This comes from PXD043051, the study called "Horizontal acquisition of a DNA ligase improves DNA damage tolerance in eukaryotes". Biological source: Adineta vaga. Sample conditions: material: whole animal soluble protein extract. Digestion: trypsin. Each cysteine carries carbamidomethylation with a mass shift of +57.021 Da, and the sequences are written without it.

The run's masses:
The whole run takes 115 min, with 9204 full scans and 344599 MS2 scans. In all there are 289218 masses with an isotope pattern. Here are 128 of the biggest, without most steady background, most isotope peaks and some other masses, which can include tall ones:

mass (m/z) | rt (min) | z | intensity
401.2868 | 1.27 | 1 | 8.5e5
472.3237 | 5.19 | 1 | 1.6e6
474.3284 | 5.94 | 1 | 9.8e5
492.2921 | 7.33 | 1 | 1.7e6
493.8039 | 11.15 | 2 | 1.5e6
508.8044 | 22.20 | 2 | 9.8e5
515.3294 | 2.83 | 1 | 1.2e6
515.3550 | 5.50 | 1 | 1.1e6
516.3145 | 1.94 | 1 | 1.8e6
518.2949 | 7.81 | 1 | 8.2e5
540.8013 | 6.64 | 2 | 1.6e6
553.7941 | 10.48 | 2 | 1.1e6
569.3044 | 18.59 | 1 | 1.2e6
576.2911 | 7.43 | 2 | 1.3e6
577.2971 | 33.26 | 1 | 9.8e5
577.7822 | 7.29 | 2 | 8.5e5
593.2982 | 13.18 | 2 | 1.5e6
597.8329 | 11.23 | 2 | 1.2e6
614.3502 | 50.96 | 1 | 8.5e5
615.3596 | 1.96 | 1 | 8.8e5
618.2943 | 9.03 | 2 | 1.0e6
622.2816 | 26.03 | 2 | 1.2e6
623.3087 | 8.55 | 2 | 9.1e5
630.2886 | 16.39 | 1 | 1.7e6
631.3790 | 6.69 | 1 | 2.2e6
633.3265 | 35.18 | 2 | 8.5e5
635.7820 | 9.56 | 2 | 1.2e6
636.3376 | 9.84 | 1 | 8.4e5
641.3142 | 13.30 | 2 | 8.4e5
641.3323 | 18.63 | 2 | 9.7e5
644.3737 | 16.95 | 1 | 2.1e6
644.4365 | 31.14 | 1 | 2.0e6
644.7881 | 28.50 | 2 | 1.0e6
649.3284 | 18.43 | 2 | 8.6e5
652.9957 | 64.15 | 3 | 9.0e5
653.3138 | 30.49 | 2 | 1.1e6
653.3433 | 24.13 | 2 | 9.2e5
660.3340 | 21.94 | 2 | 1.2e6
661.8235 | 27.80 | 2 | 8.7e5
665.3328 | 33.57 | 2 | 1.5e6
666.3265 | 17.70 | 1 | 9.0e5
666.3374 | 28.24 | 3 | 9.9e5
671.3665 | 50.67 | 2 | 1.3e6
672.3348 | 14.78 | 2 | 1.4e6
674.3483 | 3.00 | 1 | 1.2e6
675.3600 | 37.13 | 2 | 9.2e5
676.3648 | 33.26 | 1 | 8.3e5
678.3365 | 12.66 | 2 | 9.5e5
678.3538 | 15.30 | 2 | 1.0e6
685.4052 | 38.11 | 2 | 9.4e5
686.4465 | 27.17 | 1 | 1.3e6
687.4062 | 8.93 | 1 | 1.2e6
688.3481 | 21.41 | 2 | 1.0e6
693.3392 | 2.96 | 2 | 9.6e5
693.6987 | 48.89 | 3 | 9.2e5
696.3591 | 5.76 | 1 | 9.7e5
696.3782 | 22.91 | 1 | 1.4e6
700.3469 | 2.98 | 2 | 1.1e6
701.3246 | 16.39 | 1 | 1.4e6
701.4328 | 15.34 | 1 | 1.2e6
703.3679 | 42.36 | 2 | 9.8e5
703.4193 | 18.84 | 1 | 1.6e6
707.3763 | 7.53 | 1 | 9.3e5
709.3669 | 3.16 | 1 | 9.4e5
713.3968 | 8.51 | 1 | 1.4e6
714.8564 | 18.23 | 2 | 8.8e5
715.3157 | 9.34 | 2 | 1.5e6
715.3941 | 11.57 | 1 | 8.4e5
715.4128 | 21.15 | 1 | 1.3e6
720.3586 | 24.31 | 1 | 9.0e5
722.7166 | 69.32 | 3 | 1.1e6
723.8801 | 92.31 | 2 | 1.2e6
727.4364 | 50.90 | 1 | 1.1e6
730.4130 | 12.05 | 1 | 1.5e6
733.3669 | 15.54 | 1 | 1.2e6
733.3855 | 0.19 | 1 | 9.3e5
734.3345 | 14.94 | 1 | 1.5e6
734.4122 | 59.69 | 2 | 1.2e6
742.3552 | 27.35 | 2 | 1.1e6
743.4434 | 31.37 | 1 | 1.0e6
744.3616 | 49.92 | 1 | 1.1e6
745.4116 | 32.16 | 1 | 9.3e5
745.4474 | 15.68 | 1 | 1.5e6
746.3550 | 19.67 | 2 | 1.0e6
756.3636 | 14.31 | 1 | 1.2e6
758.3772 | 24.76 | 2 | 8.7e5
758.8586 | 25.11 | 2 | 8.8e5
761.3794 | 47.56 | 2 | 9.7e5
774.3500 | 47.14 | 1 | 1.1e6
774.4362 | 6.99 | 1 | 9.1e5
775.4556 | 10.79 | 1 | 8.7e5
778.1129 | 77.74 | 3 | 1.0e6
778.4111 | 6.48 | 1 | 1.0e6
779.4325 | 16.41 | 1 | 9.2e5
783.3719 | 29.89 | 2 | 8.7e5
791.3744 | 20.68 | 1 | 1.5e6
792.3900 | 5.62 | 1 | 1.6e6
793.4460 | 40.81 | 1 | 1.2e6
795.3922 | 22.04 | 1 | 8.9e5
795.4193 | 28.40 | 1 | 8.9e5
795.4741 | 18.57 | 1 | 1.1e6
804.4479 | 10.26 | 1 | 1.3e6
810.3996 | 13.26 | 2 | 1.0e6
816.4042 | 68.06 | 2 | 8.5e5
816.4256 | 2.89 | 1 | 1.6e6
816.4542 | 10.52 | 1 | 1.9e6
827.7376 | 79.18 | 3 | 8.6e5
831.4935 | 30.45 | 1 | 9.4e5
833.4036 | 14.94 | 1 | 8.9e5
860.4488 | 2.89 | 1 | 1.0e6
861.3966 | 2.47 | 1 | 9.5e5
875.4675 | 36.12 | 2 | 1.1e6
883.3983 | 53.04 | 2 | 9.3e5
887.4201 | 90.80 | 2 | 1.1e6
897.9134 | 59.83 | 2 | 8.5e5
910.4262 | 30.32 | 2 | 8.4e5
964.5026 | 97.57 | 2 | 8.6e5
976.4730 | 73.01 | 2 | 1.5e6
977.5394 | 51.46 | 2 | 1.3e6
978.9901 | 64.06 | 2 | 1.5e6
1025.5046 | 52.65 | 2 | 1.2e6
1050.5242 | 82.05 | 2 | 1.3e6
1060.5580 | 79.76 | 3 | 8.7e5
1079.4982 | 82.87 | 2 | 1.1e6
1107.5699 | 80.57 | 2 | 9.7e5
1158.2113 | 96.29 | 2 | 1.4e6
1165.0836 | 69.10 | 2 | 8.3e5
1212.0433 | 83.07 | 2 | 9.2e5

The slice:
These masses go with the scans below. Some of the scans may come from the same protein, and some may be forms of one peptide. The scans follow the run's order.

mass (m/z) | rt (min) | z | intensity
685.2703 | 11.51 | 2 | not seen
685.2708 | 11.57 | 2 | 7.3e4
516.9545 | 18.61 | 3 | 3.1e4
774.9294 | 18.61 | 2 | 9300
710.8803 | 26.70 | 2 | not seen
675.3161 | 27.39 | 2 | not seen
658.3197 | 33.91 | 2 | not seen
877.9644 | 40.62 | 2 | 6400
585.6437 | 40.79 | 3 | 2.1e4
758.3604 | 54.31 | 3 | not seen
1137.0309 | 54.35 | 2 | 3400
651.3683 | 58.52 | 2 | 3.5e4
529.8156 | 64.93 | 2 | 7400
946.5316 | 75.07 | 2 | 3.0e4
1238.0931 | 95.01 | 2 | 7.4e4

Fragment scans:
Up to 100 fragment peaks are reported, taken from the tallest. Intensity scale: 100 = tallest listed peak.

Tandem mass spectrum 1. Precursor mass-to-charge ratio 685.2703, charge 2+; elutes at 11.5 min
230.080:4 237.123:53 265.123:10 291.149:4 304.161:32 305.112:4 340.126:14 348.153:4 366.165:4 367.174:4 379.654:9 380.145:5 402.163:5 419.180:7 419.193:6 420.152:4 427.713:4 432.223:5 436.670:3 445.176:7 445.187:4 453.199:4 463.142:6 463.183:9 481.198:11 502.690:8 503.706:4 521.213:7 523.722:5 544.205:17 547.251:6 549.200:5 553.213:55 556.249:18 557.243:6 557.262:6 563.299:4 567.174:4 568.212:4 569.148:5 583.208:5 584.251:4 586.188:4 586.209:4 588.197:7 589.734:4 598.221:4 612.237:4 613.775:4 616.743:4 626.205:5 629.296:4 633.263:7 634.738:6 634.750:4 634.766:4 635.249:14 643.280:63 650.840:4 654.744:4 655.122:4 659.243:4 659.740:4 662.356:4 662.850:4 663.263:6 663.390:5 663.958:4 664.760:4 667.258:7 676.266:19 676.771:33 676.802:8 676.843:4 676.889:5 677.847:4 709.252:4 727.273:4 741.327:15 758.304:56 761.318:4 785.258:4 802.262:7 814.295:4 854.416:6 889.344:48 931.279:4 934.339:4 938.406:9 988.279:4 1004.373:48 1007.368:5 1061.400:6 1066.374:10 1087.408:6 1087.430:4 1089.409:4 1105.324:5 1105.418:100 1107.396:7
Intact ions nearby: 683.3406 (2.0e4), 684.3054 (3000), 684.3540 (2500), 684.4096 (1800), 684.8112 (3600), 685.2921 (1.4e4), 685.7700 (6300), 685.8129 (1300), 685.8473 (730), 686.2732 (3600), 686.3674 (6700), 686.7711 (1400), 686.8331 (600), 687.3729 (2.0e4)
Potential peptides:
1. TYTDMDSHDER - confident, 99%
Ion assignments:
- a2, 237.123
- b2, 265.123
- y2, 304.161
- internal DSH, 340.126
- b3-18, 348.153
- b3, 366.165
- y6^2, 379.654
- internal YTD, 380.145
- y3-17, 402.163
- y3, 419.193
- y7-17^2, 436.670
- y7^2, 445.176
- a4, 453.199
- b4-18, 463.183
- b4, 481.198
- y8^2, 502.690
- y9-18^2, 544.205
- y9^2, 553.213
- y4, 556.249
- b10^2, 598.221
- b5, 612.237
- y10^2, 634.750
- y5, 643.280
- precursor-18^2, 676.266
- b6-18, 709.252
- y6, 758.304
- b7, 814.295
- y7, 889.344
- y8, 1004.373
- b9, 1066.374
- y9-18, 1087.408
- y9, 1105.418

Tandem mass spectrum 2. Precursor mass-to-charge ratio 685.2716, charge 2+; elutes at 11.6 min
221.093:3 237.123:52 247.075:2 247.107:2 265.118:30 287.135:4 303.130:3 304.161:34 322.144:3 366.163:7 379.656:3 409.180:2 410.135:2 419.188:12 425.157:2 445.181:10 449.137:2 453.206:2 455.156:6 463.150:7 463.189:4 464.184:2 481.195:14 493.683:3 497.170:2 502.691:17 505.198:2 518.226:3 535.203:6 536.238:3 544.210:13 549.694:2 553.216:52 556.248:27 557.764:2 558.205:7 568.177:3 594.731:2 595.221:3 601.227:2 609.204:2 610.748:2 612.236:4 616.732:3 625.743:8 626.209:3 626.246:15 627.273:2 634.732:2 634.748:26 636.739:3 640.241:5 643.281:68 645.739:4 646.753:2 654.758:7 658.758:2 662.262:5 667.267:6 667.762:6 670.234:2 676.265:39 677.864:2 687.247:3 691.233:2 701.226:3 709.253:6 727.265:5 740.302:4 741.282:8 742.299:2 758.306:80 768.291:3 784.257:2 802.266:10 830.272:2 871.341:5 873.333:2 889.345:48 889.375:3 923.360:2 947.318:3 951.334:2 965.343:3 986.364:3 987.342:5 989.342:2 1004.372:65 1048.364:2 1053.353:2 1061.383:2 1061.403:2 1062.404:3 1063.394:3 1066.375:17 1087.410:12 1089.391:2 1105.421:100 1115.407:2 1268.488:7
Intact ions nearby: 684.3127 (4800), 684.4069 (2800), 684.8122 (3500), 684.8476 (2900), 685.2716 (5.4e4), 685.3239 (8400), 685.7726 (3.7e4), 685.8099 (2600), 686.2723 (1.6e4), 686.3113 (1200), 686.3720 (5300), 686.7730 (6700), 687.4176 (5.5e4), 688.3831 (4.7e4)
The same precursor as scan 1 and at about the same time. Shared peaks include scan 1's y6^2, y7, y7^2, y8, y8^2, y9, y9^2 and y10^2.
Potential peptides:
1. TYTDMDSHDER - confident, 99%
Ion assignments:
- a2, 237.123
- internal DM, 247.075
- b2-18, 247.107
- b2, 265.118
- y2-17, 287.135
- y2, 304.161
- y5^2, 322.144
- b3, 366.163
- y6^2, 379.656
- y3, 419.188
- y7^2, 445.181
- internal DMDS, 449.137
- internal TDMD, 463.150
- b4-18, 463.189
- b4, 481.195
- y8-18^2, 493.683
- y8^2, 502.691
- y9-18^2, 544.210
- y9^2, 553.216
- y4, 556.248
- b5, 612.236
- y10-18^2, 625.743
- y5-17, 626.246
- y10^2, 634.748
- y5, 643.281
- precursor-18^2, 676.265
- b6-18, 709.253
- b6, 727.265
- y6-18, 740.302
- y6-17, 741.282
- y6, 758.306
- y7-18, 871.341
- y7, 889.345
- y8-18, 986.364
- y8-17, 987.342
- y8, 1004.372
- b9-18, 1048.364
- b9, 1066.375
- y9-18, 1087.410
- y9, 1105.421
- y10, 1268.488

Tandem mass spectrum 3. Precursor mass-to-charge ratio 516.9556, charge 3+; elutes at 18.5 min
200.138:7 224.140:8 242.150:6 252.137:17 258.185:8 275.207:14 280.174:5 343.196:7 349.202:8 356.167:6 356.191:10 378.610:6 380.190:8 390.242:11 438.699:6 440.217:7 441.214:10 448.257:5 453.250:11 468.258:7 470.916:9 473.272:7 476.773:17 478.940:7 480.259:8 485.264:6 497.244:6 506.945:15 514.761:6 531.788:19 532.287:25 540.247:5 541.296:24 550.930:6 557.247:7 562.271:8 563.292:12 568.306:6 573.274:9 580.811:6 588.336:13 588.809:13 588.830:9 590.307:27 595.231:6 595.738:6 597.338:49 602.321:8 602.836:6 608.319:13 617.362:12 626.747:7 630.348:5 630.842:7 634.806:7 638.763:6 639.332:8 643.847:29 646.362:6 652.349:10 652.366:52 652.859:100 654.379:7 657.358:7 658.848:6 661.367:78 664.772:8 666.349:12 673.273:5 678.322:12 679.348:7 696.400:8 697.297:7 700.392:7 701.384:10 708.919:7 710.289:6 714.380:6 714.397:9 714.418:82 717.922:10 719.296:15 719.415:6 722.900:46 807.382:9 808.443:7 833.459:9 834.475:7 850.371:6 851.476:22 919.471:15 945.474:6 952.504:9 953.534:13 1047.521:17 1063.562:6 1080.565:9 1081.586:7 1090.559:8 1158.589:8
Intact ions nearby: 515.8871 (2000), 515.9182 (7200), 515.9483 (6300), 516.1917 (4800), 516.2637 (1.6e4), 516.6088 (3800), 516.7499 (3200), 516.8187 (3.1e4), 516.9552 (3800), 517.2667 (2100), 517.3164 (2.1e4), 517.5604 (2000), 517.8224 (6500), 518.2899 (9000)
Potential peptides:
1. NIQLQTHPNIDKK - confident, 99%
Ion assignments:
- a2, 200.138
- internal IQ, 242.150
- y2-17, 258.185
- y2, 275.207
- internal LQT, 343.196
- y6-17^2, 349.202
- b3, 356.191
- y3, 390.242
- internal PNID, 440.217
- y8-17^2, 468.258
- y8^2, 476.773
- y12^3, 478.940
- internal LQTH, 480.259
- b9-18^2, 514.761
- y9-18^2, 531.788
- y9-17^2, 532.287
- internal PNIDK, 568.306
- y10-18^2, 588.336
- y10-17^2, 588.830
- b5, 597.338
- y5, 617.362
- y11-18^2, 652.366
- y11-17^2, 652.859
- y11^2, 661.367
- y6-18, 696.400
- y6, 714.418
- y7-18, 833.459
- y7, 851.476
- y8, 952.504
- y9-17, 1063.562
- y9, 1080.565

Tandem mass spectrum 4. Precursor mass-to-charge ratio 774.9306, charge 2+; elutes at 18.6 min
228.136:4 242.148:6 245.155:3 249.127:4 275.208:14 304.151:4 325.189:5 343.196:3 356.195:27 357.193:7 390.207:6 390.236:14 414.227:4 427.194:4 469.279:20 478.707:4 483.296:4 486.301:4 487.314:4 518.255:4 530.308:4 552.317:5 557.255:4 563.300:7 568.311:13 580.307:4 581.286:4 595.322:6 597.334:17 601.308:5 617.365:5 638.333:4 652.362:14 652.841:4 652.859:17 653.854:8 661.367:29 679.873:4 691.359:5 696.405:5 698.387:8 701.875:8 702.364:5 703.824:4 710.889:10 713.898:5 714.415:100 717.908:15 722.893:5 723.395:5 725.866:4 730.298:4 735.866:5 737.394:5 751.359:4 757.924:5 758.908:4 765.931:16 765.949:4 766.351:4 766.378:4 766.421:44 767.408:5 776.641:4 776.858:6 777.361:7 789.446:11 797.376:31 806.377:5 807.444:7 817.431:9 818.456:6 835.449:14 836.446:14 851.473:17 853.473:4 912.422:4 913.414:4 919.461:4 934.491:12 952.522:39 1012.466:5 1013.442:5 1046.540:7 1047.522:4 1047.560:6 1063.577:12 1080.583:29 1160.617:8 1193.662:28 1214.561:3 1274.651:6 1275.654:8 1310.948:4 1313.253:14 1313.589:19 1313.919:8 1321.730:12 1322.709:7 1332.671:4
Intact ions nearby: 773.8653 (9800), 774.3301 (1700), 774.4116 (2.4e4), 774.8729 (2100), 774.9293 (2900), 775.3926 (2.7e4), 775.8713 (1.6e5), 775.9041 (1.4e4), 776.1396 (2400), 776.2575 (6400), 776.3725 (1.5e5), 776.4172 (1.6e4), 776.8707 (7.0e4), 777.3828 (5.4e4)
The same neutral mass as scan 3, in a different charge state and at about the same time. Recurring here: scan 3's y2, y3, y5, y6, y7, y8, y9 and y11^2.
Potential peptides:
1. NIQLQTHPNIDKK - confident, 99%
Ion assignments:
- b2, 228.136
- y2, 275.208
- internal PNI, 325.189
- internal LQT, 343.196
- b3, 356.195
- y3, 390.236
- b4, 469.279
- internal IQLQ, 483.296
- y4-17, 486.301
- internal PNIDK, 568.311
- b10^2, 580.307
- b5, 597.334
- y5, 617.365
- y11-18^2, 652.362
- y11-17^2, 652.859
- y11^2, 661.367
- y6-18, 696.405
- b6, 698.387
- b12^2, 701.875
- y6, 714.415
- y12^2, 717.908
- precursor-18^2, 765.931
- precursor-17^2, 766.421
- a7, 807.444
- b7-18, 817.431
- b7, 835.449
- b7 isotope, 836.446
- y7, 851.473
- y8, 952.522
- b9, 1046.540
- y9, 1080.583
- y10, 1193.662
- b11, 1274.651
- b11 isotope, 1275.654
- y11, 1321.730

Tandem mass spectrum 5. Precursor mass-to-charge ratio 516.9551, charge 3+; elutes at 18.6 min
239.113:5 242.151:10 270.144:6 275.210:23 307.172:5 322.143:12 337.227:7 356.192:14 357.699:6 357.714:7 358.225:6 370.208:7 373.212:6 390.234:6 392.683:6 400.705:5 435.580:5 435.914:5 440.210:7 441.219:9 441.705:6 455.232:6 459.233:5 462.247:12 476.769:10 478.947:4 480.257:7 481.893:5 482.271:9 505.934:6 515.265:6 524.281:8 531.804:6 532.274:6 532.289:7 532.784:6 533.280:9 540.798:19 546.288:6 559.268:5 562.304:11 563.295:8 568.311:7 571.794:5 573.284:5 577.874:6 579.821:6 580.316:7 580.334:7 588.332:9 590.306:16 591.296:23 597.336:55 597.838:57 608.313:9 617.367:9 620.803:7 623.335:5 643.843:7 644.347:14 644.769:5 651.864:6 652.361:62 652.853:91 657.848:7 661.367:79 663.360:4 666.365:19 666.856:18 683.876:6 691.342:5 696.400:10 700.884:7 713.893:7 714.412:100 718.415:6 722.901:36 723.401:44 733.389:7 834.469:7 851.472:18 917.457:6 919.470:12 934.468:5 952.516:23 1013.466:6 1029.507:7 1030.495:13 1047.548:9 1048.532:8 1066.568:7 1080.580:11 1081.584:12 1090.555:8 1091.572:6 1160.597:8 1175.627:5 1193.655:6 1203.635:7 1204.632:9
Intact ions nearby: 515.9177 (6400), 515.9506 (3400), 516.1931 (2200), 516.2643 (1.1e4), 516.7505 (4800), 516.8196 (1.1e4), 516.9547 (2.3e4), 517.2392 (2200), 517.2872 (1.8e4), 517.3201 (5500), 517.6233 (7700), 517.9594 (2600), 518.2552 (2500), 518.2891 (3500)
The same precursor as scan 3 and at about the same time. Recurring here: that scan's y3, y5, y6, y7, y8, y8^2, y9 and y11^2.
Potential peptides:
1. NIQLQTHPNIDKK - confident, 99%
Ion assignments:
- internal TH, 239.113
- internal IQ, 242.151
- y2, 275.210
- b3, 356.192
- y6^2, 357.714
- internal QLQ, 370.208
- y3-17, 373.212
- y3, 390.234
- internal HPNI, 462.247
- y8^2, 476.769
- internal LQTH, 480.257
- b9-17^2, 515.265
- y9-17^2, 532.274
- y9^2, 540.798
- internal PNIDK, 568.311
- b10-17^2, 571.794
- b10^2, 580.316
- y10-18^2, 588.332
- b5, 597.336
- y5, 617.367
- y11-18^2, 652.361
- y11-17^2, 652.853
- y11^2, 661.367
- y6-18, 696.400
- y6, 714.412
- y7, 851.472
- y8, 952.516
- b9-17, 1029.507
- y9, 1080.580
- y9 isotope, 1081.584
- y10, 1193.655

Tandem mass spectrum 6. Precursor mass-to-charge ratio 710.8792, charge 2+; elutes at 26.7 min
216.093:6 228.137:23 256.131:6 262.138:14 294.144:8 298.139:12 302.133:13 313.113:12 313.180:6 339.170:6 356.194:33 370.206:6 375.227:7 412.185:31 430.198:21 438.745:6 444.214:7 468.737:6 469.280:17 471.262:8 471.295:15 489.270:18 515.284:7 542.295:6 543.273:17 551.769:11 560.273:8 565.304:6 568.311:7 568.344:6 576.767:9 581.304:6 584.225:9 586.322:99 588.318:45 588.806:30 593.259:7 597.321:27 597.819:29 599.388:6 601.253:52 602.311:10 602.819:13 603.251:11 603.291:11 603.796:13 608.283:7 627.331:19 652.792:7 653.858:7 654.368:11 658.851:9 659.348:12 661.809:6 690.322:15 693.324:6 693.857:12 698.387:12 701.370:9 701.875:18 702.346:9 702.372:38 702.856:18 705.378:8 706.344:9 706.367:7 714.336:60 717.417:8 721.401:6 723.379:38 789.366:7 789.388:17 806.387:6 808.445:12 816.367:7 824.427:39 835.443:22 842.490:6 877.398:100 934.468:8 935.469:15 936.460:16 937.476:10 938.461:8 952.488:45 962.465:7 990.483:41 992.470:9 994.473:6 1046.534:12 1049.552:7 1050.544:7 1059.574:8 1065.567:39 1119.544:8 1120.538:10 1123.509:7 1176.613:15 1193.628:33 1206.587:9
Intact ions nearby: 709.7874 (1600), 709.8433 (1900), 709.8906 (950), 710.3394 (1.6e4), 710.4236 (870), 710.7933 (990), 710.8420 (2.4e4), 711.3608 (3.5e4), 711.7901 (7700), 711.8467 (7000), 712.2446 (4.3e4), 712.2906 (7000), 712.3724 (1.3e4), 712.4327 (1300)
Against scan 5, this peptide measures about 128.10 Da lighter. Recurring here: that scan's b3. Moved by the same mass: scan 5's y3 to 262.138 (y2 here), y5 to 489.270 (y4 here), y6 to 586.322 (y5 here), y7 to 723.379 (y6 here), y8 to 824.427 (y7 here).
Potential peptides:
1. NIQLQTHPNIDK - confident, 99%
Ion assignments:
- b2, 228.137
- y2, 262.138
- b3-17, 339.170
- b3, 356.194
- y3, 375.227
- b4, 469.280
- y4-18, 471.262
- y4, 489.270
- y5-18, 568.311
- y5, 586.322
- y10-18^2, 588.318
- y10-17^2, 588.806
- y10^2, 597.321
- y10^2 isotope, 597.819
- y11^2, 653.858
- b6, 698.387
- precursor-18^2, 701.875
- precursor-17^2, 702.372
- y6-18, 705.378
- y6-17, 706.344
- y6, 723.379
- y7, 824.427
- b7, 835.443
- y8-18, 934.468
- y8-17, 935.469
- y8, 952.488
- b9, 1046.534
- y9, 1065.567
- y10-17, 1176.613
- y10, 1193.628

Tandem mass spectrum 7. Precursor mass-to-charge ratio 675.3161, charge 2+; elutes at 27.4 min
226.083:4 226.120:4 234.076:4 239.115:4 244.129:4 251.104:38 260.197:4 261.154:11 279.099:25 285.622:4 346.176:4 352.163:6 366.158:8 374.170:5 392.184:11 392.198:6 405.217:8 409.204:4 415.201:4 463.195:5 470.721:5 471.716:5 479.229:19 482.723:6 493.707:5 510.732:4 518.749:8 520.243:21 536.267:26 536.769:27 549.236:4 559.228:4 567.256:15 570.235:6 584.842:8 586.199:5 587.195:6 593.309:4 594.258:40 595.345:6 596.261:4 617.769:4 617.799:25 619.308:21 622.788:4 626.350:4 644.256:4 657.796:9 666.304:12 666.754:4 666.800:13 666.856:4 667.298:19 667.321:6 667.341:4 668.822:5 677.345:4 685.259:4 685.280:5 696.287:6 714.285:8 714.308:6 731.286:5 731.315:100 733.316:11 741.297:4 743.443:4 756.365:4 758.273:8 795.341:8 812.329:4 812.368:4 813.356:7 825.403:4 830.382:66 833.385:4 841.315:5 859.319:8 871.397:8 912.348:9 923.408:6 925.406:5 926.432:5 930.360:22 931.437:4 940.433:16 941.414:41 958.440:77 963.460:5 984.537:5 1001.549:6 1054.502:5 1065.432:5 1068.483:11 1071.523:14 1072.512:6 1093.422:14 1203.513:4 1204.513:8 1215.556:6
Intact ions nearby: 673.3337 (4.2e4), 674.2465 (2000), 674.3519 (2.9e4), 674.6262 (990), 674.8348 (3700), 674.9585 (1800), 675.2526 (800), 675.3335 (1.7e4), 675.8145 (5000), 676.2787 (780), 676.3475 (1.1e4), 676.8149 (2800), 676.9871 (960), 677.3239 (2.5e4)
Potential peptides:
1. DYIQVHDSMNK - confident, 99%
Ion assignments:
- y2-17, 244.129
- a2, 251.104
- y2, 261.154
- b2, 279.099
- internal VHD, 352.163
- y6^2, 366.158
- b3-18, 374.170
- b3, 392.184
- y3, 392.198
- internal YIQ, 405.217
- b8-18^2, 470.721
- y4, 479.229
- b4, 520.243
- y9^2, 536.267
- y9^2 isotope, 536.769
- y5, 594.258
- y10^2, 617.799
- b5, 619.308
- precursor-18^2, 666.304
- precursor-17^2, 666.800
- precursor-17^2 isotope, 667.298
- y6-17, 714.285
- y6, 731.315
- b6, 756.365
- y7-18, 812.368
- y7-17, 813.356
- y7, 830.382
- b7, 871.397
- b8-18, 940.433
- b8-17, 941.414
- b8, 958.440
- y9-17, 1054.502
- y9, 1071.523
- b10, 1203.513

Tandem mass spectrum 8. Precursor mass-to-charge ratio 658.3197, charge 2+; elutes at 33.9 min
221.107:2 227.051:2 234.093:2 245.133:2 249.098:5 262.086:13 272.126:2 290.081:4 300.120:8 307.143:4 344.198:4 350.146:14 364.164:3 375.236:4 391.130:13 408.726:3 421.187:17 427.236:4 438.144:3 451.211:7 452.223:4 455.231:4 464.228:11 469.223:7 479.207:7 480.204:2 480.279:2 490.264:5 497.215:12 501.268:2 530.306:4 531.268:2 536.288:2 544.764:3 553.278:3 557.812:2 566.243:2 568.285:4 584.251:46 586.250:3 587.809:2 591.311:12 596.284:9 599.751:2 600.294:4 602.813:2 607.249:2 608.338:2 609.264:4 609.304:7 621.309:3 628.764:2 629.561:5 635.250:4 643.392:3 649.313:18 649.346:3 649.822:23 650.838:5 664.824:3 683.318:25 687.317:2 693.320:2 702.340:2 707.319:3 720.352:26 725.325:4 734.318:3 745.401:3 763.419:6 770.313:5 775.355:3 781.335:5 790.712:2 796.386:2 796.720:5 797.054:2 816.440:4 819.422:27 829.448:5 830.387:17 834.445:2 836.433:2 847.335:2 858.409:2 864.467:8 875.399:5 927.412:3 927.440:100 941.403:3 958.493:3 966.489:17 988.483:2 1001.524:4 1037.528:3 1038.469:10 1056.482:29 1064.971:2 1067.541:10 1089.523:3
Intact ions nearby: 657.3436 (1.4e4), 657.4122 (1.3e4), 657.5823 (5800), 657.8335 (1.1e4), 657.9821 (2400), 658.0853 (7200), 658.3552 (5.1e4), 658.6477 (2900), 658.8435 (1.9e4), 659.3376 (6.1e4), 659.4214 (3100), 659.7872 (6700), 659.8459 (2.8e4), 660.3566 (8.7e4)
Potential peptides:
1. (-17.03)-QHTFVETDTVR - confident, 98%
Ion assignments:
- a2, 221.107
- b2, 249.098
- b3, 350.146
- y3, 375.236
- a4, 469.223
- b4-18, 479.207
- y4, 490.264
- b4, 497.215
- a5, 568.285
- y5, 591.311
- b5, 596.284
- precursor-18^2, 649.313
- y6-18, 702.340
- b6-18, 707.319
- y6, 720.352
- b6, 725.325
- y7, 819.422
- b8, 941.403
- y8, 966.489
- y9, 1067.541

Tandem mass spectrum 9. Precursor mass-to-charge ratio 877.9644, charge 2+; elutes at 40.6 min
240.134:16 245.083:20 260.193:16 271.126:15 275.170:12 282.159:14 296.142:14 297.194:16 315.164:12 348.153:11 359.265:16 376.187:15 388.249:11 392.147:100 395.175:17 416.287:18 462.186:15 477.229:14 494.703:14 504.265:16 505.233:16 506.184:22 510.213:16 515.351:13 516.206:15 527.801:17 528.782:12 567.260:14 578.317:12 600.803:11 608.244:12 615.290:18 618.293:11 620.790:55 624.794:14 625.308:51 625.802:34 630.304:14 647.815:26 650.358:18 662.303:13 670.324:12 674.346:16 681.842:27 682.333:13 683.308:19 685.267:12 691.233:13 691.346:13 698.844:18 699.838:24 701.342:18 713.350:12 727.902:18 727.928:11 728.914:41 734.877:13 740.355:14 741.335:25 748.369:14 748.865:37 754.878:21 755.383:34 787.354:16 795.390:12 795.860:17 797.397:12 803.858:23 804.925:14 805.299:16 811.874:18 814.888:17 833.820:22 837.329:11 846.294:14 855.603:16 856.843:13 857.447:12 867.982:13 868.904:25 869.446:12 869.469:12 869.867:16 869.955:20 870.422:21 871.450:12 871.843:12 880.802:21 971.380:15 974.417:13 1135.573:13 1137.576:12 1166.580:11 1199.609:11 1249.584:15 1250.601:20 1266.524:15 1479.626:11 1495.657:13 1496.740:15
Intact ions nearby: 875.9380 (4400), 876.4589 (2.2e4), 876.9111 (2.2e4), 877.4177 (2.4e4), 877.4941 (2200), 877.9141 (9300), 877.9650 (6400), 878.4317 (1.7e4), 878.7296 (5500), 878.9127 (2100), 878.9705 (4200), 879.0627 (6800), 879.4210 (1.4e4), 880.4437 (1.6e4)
Potential peptides:
1. NADRPFPANQEVGVLK - probable, 90%
Ion assignments:
- y2, 260.193
- y3, 359.265
- y4, 416.287
- y5, 515.351
- y10^2, 527.801
- b11^2, 620.790
- b12^2, 670.324
- b13^2, 698.844
- b6, 701.342
- y13^2, 727.902
- b14^2, 748.369
- b15^2, 804.925
- precursor-17^2, 869.446
- y8-17, 869.469

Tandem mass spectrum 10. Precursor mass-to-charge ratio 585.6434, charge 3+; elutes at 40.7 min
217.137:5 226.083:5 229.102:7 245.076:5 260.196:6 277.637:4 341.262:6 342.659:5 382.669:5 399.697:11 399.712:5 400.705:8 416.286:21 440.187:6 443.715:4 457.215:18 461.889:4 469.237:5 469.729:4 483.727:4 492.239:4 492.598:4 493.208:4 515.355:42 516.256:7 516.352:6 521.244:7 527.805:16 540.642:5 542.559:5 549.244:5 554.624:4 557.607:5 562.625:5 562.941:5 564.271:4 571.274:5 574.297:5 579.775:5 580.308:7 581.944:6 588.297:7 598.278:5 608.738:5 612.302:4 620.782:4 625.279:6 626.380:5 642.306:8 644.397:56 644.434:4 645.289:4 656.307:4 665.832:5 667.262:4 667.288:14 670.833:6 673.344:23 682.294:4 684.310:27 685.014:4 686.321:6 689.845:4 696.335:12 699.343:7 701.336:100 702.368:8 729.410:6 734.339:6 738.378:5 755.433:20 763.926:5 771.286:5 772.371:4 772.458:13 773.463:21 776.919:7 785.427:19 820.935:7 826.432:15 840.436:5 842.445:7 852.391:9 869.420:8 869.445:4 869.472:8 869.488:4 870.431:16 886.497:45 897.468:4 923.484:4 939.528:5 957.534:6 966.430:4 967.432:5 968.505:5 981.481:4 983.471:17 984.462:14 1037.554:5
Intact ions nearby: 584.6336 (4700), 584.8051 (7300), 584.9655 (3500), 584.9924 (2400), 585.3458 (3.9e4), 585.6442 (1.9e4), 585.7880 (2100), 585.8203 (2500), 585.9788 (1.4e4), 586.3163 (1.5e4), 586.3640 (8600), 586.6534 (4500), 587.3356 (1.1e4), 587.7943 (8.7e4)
Same neutral mass as scan 9, in a different charge state and at about the same time. The peaks in common include that scan's b6, b11^2, y2, y4, y5 and y10^2.
Potential peptides:
1. NADRPFPANQEVGVLK - confident, 99%
Ion assignments:
- y2, 260.196
- b5^2, 277.637
- b6-17^2, 342.659
- b7^2, 399.697
- y4, 416.286
- b4-17, 440.187
- b4, 457.215
- b9-17^2, 483.727
- b9^2, 492.239
- y5, 515.355
- internal DRPF, 516.256
- y10^2, 527.805
- b11^2, 620.782
- y6-18, 626.380
- y6, 644.397
- a6, 673.344
- b6-17, 684.310
- b6, 701.336
- y7-17, 755.433
- y7, 772.458
- y14-17^2, 776.919
- y14^2, 785.427
- y15^2, 820.935
- b8-17, 852.391
- b8, 869.420
- y8-17, 869.472
- y8, 886.497
- y9-18, 939.528
- y9, 957.534
- b9-17, 966.430
- b9, 983.471
- y10-17, 1037.554

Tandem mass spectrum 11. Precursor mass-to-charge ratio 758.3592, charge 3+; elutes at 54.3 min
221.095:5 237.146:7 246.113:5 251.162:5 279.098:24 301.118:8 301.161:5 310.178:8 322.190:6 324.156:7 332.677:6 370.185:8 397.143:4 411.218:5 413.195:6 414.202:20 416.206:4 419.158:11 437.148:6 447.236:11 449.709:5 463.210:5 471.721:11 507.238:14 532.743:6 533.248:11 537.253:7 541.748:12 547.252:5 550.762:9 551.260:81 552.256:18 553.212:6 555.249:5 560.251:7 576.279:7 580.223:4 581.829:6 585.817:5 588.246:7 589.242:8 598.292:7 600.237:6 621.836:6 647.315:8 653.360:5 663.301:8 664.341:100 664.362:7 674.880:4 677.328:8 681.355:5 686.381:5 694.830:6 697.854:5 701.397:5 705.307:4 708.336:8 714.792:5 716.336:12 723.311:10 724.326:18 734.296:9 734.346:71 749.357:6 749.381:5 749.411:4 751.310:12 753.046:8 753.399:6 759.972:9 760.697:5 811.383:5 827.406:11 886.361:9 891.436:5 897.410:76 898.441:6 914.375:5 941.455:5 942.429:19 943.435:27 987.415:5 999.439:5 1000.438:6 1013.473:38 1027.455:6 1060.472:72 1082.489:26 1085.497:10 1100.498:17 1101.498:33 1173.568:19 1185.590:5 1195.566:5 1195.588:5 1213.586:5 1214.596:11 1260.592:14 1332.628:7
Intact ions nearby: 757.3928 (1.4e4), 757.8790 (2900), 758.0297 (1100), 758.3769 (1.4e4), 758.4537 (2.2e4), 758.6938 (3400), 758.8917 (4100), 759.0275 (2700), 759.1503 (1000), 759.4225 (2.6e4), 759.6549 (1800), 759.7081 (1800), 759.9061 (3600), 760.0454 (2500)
Potential peptides:
1. HLANDIYDASLYYGTEHYK - confident, 99%
Ion assignments:
- internal YG, 221.095
- internal YD, 279.098
- y2, 310.178
- b3, 322.190
- b6^2, 332.677
- b7^2, 414.202
- y3, 447.236
- b8-17^2, 463.210
- b8^2, 471.721
- b9^2, 507.238
- b5-18, 533.248
- b10-18^2, 541.748
- b10^2, 550.762
- b5, 551.260
- y4, 576.279
- b11-18^2, 598.292
- b6-17, 647.315
- b6, 664.341
- y5, 677.328
- y6-18, 716.336
- y6, 734.346
- b7, 827.406
- y7, 897.410
- b8, 942.429
- b9, 1013.473
- y8, 1060.472
- b10-18, 1082.489
- b10, 1100.498
- y9, 1173.568
- a11, 1185.590
- b11-18, 1195.566
- b11, 1213.586
- y10, 1260.592

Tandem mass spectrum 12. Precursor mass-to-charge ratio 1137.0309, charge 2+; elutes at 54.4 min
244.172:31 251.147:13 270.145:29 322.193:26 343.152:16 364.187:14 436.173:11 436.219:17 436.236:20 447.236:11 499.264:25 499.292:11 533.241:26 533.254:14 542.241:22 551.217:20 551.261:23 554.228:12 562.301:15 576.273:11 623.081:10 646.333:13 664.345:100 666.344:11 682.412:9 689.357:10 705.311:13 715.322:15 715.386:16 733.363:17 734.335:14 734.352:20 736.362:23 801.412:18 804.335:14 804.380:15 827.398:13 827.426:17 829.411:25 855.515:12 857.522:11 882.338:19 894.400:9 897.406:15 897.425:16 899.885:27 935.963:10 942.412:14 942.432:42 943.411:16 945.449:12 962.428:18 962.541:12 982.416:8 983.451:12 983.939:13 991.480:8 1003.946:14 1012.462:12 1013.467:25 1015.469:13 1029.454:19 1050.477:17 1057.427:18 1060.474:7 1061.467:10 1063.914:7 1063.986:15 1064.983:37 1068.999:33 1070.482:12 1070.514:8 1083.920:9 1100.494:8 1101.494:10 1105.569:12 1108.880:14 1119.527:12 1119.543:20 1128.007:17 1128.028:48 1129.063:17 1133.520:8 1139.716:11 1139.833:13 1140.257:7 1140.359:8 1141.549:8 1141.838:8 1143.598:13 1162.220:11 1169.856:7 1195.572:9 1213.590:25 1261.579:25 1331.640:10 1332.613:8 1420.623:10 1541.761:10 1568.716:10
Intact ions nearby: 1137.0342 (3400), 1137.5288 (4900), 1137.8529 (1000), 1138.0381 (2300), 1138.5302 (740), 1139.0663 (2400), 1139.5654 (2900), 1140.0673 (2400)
The same neutral mass as scan 11, at another charge and at about the same time. Shared peaks include scan 11's b9, b10, b11, y3, y4, y6, y7 and y8.
Potential peptides:
1. HLANDIYDASLYYGTEHYK - confident, 99%
Ion assignments:
- b2, 251.147
- b3, 322.193
- internal SLY, 364.187
- b4, 436.236
- y3, 447.236
- b5-18, 533.241
- b10-17^2, 542.241
- b5, 551.261
- y4, 576.273
- b6-18, 646.333
- b6, 664.345
- y12-17^2, 715.322
- y6, 734.352
- b7, 827.398
- y7, 897.406
- b8, 942.432
- b9, 1013.467
- y8, 1060.474
- b18^2, 1063.986
- b10, 1100.494
- b10 isotope, 1101.494
- precursor-18^2, 1128.028
- b11-18, 1195.572
- b11, 1213.590
- y11, 1331.640

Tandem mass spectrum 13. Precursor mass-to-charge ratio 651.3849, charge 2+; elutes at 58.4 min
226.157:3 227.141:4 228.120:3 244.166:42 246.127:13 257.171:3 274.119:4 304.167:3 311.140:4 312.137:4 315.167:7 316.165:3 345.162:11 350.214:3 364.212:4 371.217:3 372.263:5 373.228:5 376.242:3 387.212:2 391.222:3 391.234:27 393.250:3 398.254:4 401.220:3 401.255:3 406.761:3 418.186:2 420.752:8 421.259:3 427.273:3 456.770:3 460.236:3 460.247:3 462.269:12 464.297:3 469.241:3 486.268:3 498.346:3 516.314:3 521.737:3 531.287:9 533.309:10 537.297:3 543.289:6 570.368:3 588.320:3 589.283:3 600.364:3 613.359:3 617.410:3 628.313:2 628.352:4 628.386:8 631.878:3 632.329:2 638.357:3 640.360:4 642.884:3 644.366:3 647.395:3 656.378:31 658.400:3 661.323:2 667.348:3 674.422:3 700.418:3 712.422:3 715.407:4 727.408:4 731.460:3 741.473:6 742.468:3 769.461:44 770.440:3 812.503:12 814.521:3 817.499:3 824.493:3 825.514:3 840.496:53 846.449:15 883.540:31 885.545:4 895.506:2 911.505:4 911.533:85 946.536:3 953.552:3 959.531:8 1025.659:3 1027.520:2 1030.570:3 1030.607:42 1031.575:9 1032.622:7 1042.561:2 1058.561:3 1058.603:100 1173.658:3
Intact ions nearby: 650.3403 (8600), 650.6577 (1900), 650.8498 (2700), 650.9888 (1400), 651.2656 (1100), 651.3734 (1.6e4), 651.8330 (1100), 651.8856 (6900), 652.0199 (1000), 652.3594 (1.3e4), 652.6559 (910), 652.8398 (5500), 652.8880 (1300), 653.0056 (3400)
Potential peptides:
1. SRIEGLLAAFPK - confident, 99%
Ion assignments:
- y2-18, 226.157
- y2-17, 227.141
- y2, 244.166
- internal AFP, 316.165
- y3, 391.234
- b8^2, 420.752
- y4, 462.269
- b4-17, 469.241
- b4, 486.268
- y5, 533.309
- b5, 543.289
- b6-18, 638.357
- b6, 656.378
- b7, 769.461
- a8, 812.503
- b8, 840.496
- a9, 883.540
- b9, 911.533
- a10, 1030.607
- b10, 1058.603

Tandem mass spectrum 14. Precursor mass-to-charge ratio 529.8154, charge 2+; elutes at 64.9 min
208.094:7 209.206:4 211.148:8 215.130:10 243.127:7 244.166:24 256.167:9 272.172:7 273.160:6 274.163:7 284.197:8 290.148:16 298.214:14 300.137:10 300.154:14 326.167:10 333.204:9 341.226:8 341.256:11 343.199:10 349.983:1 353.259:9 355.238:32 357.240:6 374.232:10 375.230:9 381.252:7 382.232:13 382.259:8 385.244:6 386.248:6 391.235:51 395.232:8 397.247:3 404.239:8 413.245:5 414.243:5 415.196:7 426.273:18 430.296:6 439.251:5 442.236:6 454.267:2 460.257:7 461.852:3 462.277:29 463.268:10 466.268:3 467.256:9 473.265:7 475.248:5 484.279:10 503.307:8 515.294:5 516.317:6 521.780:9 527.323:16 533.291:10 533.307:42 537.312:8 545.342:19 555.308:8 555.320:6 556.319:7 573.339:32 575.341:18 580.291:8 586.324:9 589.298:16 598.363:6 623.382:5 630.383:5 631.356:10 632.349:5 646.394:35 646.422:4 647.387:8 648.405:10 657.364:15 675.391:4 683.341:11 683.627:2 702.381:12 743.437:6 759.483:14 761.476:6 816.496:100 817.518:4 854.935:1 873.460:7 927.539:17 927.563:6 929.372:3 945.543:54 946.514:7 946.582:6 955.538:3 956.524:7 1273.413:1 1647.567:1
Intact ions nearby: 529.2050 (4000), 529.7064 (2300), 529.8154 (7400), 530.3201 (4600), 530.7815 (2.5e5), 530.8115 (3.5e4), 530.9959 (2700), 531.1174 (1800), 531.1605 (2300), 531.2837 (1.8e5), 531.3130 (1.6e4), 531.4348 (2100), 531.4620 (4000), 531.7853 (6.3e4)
Relative to scan 13, the neutral mass is about 243.14 Da lighter. The peaks in common include that scan's y2, y3, y4 and y5. Shifted by that mass: scan 13's b5 to 300.154 (b3 here), b6 to 413.245 (b4 here).
Potential peptides:
1. IEGLLAAFPK - confident, 99%
Ion assignments:
- y2, 244.166
- internal LAA, 256.167
- internal GLL, 284.197
- internal AAF, 290.148
- internal LLA, 298.214
- b3, 300.154
- internal GLLA, 355.238
- a4, 385.244
- y3, 391.235
- b4-18, 395.232
- b4, 413.245
- y4, 462.277
- y9^2, 473.265
- y5, 533.307
- y6, 646.394
- y7, 759.483
- y8, 816.496
- y9-18, 927.539
- y9, 945.543

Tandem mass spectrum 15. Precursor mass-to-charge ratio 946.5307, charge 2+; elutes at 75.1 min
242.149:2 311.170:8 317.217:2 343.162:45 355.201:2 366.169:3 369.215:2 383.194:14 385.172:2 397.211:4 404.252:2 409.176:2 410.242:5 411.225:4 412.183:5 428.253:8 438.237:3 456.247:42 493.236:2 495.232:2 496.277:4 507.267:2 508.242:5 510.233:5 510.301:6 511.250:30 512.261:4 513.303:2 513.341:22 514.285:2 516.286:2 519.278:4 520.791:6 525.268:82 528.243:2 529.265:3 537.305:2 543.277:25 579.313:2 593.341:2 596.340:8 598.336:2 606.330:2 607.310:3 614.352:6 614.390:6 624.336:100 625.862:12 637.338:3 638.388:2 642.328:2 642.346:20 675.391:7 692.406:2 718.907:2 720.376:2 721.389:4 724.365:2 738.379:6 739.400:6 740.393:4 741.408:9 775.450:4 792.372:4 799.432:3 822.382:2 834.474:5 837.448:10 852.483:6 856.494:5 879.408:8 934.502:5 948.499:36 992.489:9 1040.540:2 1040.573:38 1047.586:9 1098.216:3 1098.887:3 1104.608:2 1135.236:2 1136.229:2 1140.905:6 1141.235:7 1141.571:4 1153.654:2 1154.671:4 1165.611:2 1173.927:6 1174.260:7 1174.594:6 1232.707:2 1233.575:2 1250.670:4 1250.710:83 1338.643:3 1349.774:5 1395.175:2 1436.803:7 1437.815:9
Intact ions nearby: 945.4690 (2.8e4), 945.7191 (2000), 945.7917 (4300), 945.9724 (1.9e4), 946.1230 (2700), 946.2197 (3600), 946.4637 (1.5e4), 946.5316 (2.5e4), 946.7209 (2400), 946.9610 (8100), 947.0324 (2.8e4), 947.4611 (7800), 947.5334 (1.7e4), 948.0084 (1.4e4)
Potential peptides:
1. DVQISIPLP(+15.99)GGGQTPVIGK - unlikely, 35%
2. another sequence or form - likely, 65%
Ion assignments:
- y3, 317.217
- b3, 343.162
- a4, 428.253
- b4-18, 438.237
- b4, 456.247
- y5, 513.341
- b5-18, 525.268
- b5, 543.277
- y6, 614.390
- y14^2, 675.391
- y15^2, 718.907
- y16^2, 775.450
- y9, 856.494
- y14, 1349.774
- y15, 1436.803
- y15 isotope, 1437.815

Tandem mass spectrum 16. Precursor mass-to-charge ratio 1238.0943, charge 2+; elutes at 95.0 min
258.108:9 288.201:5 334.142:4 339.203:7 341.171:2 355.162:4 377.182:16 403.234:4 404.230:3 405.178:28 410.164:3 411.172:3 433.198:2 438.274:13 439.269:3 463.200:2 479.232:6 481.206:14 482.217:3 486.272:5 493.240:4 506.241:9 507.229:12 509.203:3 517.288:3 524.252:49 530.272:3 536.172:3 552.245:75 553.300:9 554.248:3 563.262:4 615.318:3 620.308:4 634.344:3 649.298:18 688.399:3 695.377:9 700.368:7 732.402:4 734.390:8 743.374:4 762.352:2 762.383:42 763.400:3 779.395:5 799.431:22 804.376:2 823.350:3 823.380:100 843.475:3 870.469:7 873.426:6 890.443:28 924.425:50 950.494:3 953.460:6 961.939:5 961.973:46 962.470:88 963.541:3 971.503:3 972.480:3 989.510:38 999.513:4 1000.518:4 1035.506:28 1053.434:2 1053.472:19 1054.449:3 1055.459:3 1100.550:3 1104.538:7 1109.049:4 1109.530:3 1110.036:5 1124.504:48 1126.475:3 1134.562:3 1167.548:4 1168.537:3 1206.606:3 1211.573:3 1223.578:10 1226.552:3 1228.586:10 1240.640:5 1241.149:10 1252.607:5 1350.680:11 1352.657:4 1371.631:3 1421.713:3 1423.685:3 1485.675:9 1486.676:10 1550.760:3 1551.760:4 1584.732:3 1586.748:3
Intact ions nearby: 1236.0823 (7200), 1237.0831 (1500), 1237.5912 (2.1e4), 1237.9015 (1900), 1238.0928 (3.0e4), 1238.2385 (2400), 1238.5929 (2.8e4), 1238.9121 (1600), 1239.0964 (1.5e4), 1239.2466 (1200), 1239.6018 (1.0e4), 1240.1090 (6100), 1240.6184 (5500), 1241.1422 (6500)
Potential peptides: unidentified

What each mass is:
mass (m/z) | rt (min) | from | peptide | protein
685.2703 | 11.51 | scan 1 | TYTDMDSHDER | a variant or close relative of Coatomer subunit delta (A0A814A4F9)
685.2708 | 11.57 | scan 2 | TYTDMDSHDER | a variant or close relative of Coatomer subunit delta (A0A814A4F9)
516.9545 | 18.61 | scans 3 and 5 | NIQLQTHPNIDKK | a variant or close relative of Coatomer subunit delta (A0A814A4F9)
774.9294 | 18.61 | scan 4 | NIQLQTHPNIDKK | a variant or close relative of Coatomer subunit delta (A0A814A4F9)
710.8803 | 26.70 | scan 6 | NIQLQTHPNIDK | a variant or close relative of Coatomer subunit delta (A0A814A4F9)
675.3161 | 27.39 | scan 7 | DYIQVHDSMNK | MYND-type domain-containing protein (A0A815Z5K1)
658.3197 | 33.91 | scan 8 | (-17.03)-QHTFVETDTVR | Coatomer subunit delta (A0A814A4F9)
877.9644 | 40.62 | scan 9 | NADRPFPANQEVGVLK | a variant or close relative of Coatomer subunit delta (A0A814A4F9)
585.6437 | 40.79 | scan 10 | NADRPFPANQEVGVLK | a variant or close relative of Coatomer subunit delta (A0A814A4F9)
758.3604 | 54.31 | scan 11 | HLANDIYDASLYYGTEHYK | MYND-type domain-containing protein (A0A815Z5K1)
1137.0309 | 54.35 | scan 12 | HLANDIYDASLYYGTEHYK | MYND-type domain-containing protein (A0A815Z5K1)
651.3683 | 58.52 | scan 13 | SRIEGLLAAFPK | Coatomer subunit delta (A0A814A4F9)
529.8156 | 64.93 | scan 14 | IEGLLAAFPK | Coatomer subunit delta (A0A814A4F9)
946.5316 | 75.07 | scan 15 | DVQISIPLP(+15.99)GGGQTPVIGK (only a guess) | a variant or close relative of Coatomer subunit delta (A0A814A4F9), if the peptide is right
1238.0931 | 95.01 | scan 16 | unassigned | -

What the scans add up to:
- Scans 1, 2, 3, 4, 5, 6, 8, 9, 10, 13 and 14: 7 peptides of Coatomer subunit delta (EDS130_LOCUS10157, A0A814A4F9, Adineta ricciae) or of its close relatives. Scan 15 may belong here too.
- Scans 7, 11 and 12: 2 peptides of MYND-type domain-containing protein (BJG266_LOCUS32831, A0A815Z5K1, Adineta steineri). These scans cover residues 198-216 and 335-345 of its 382 residues.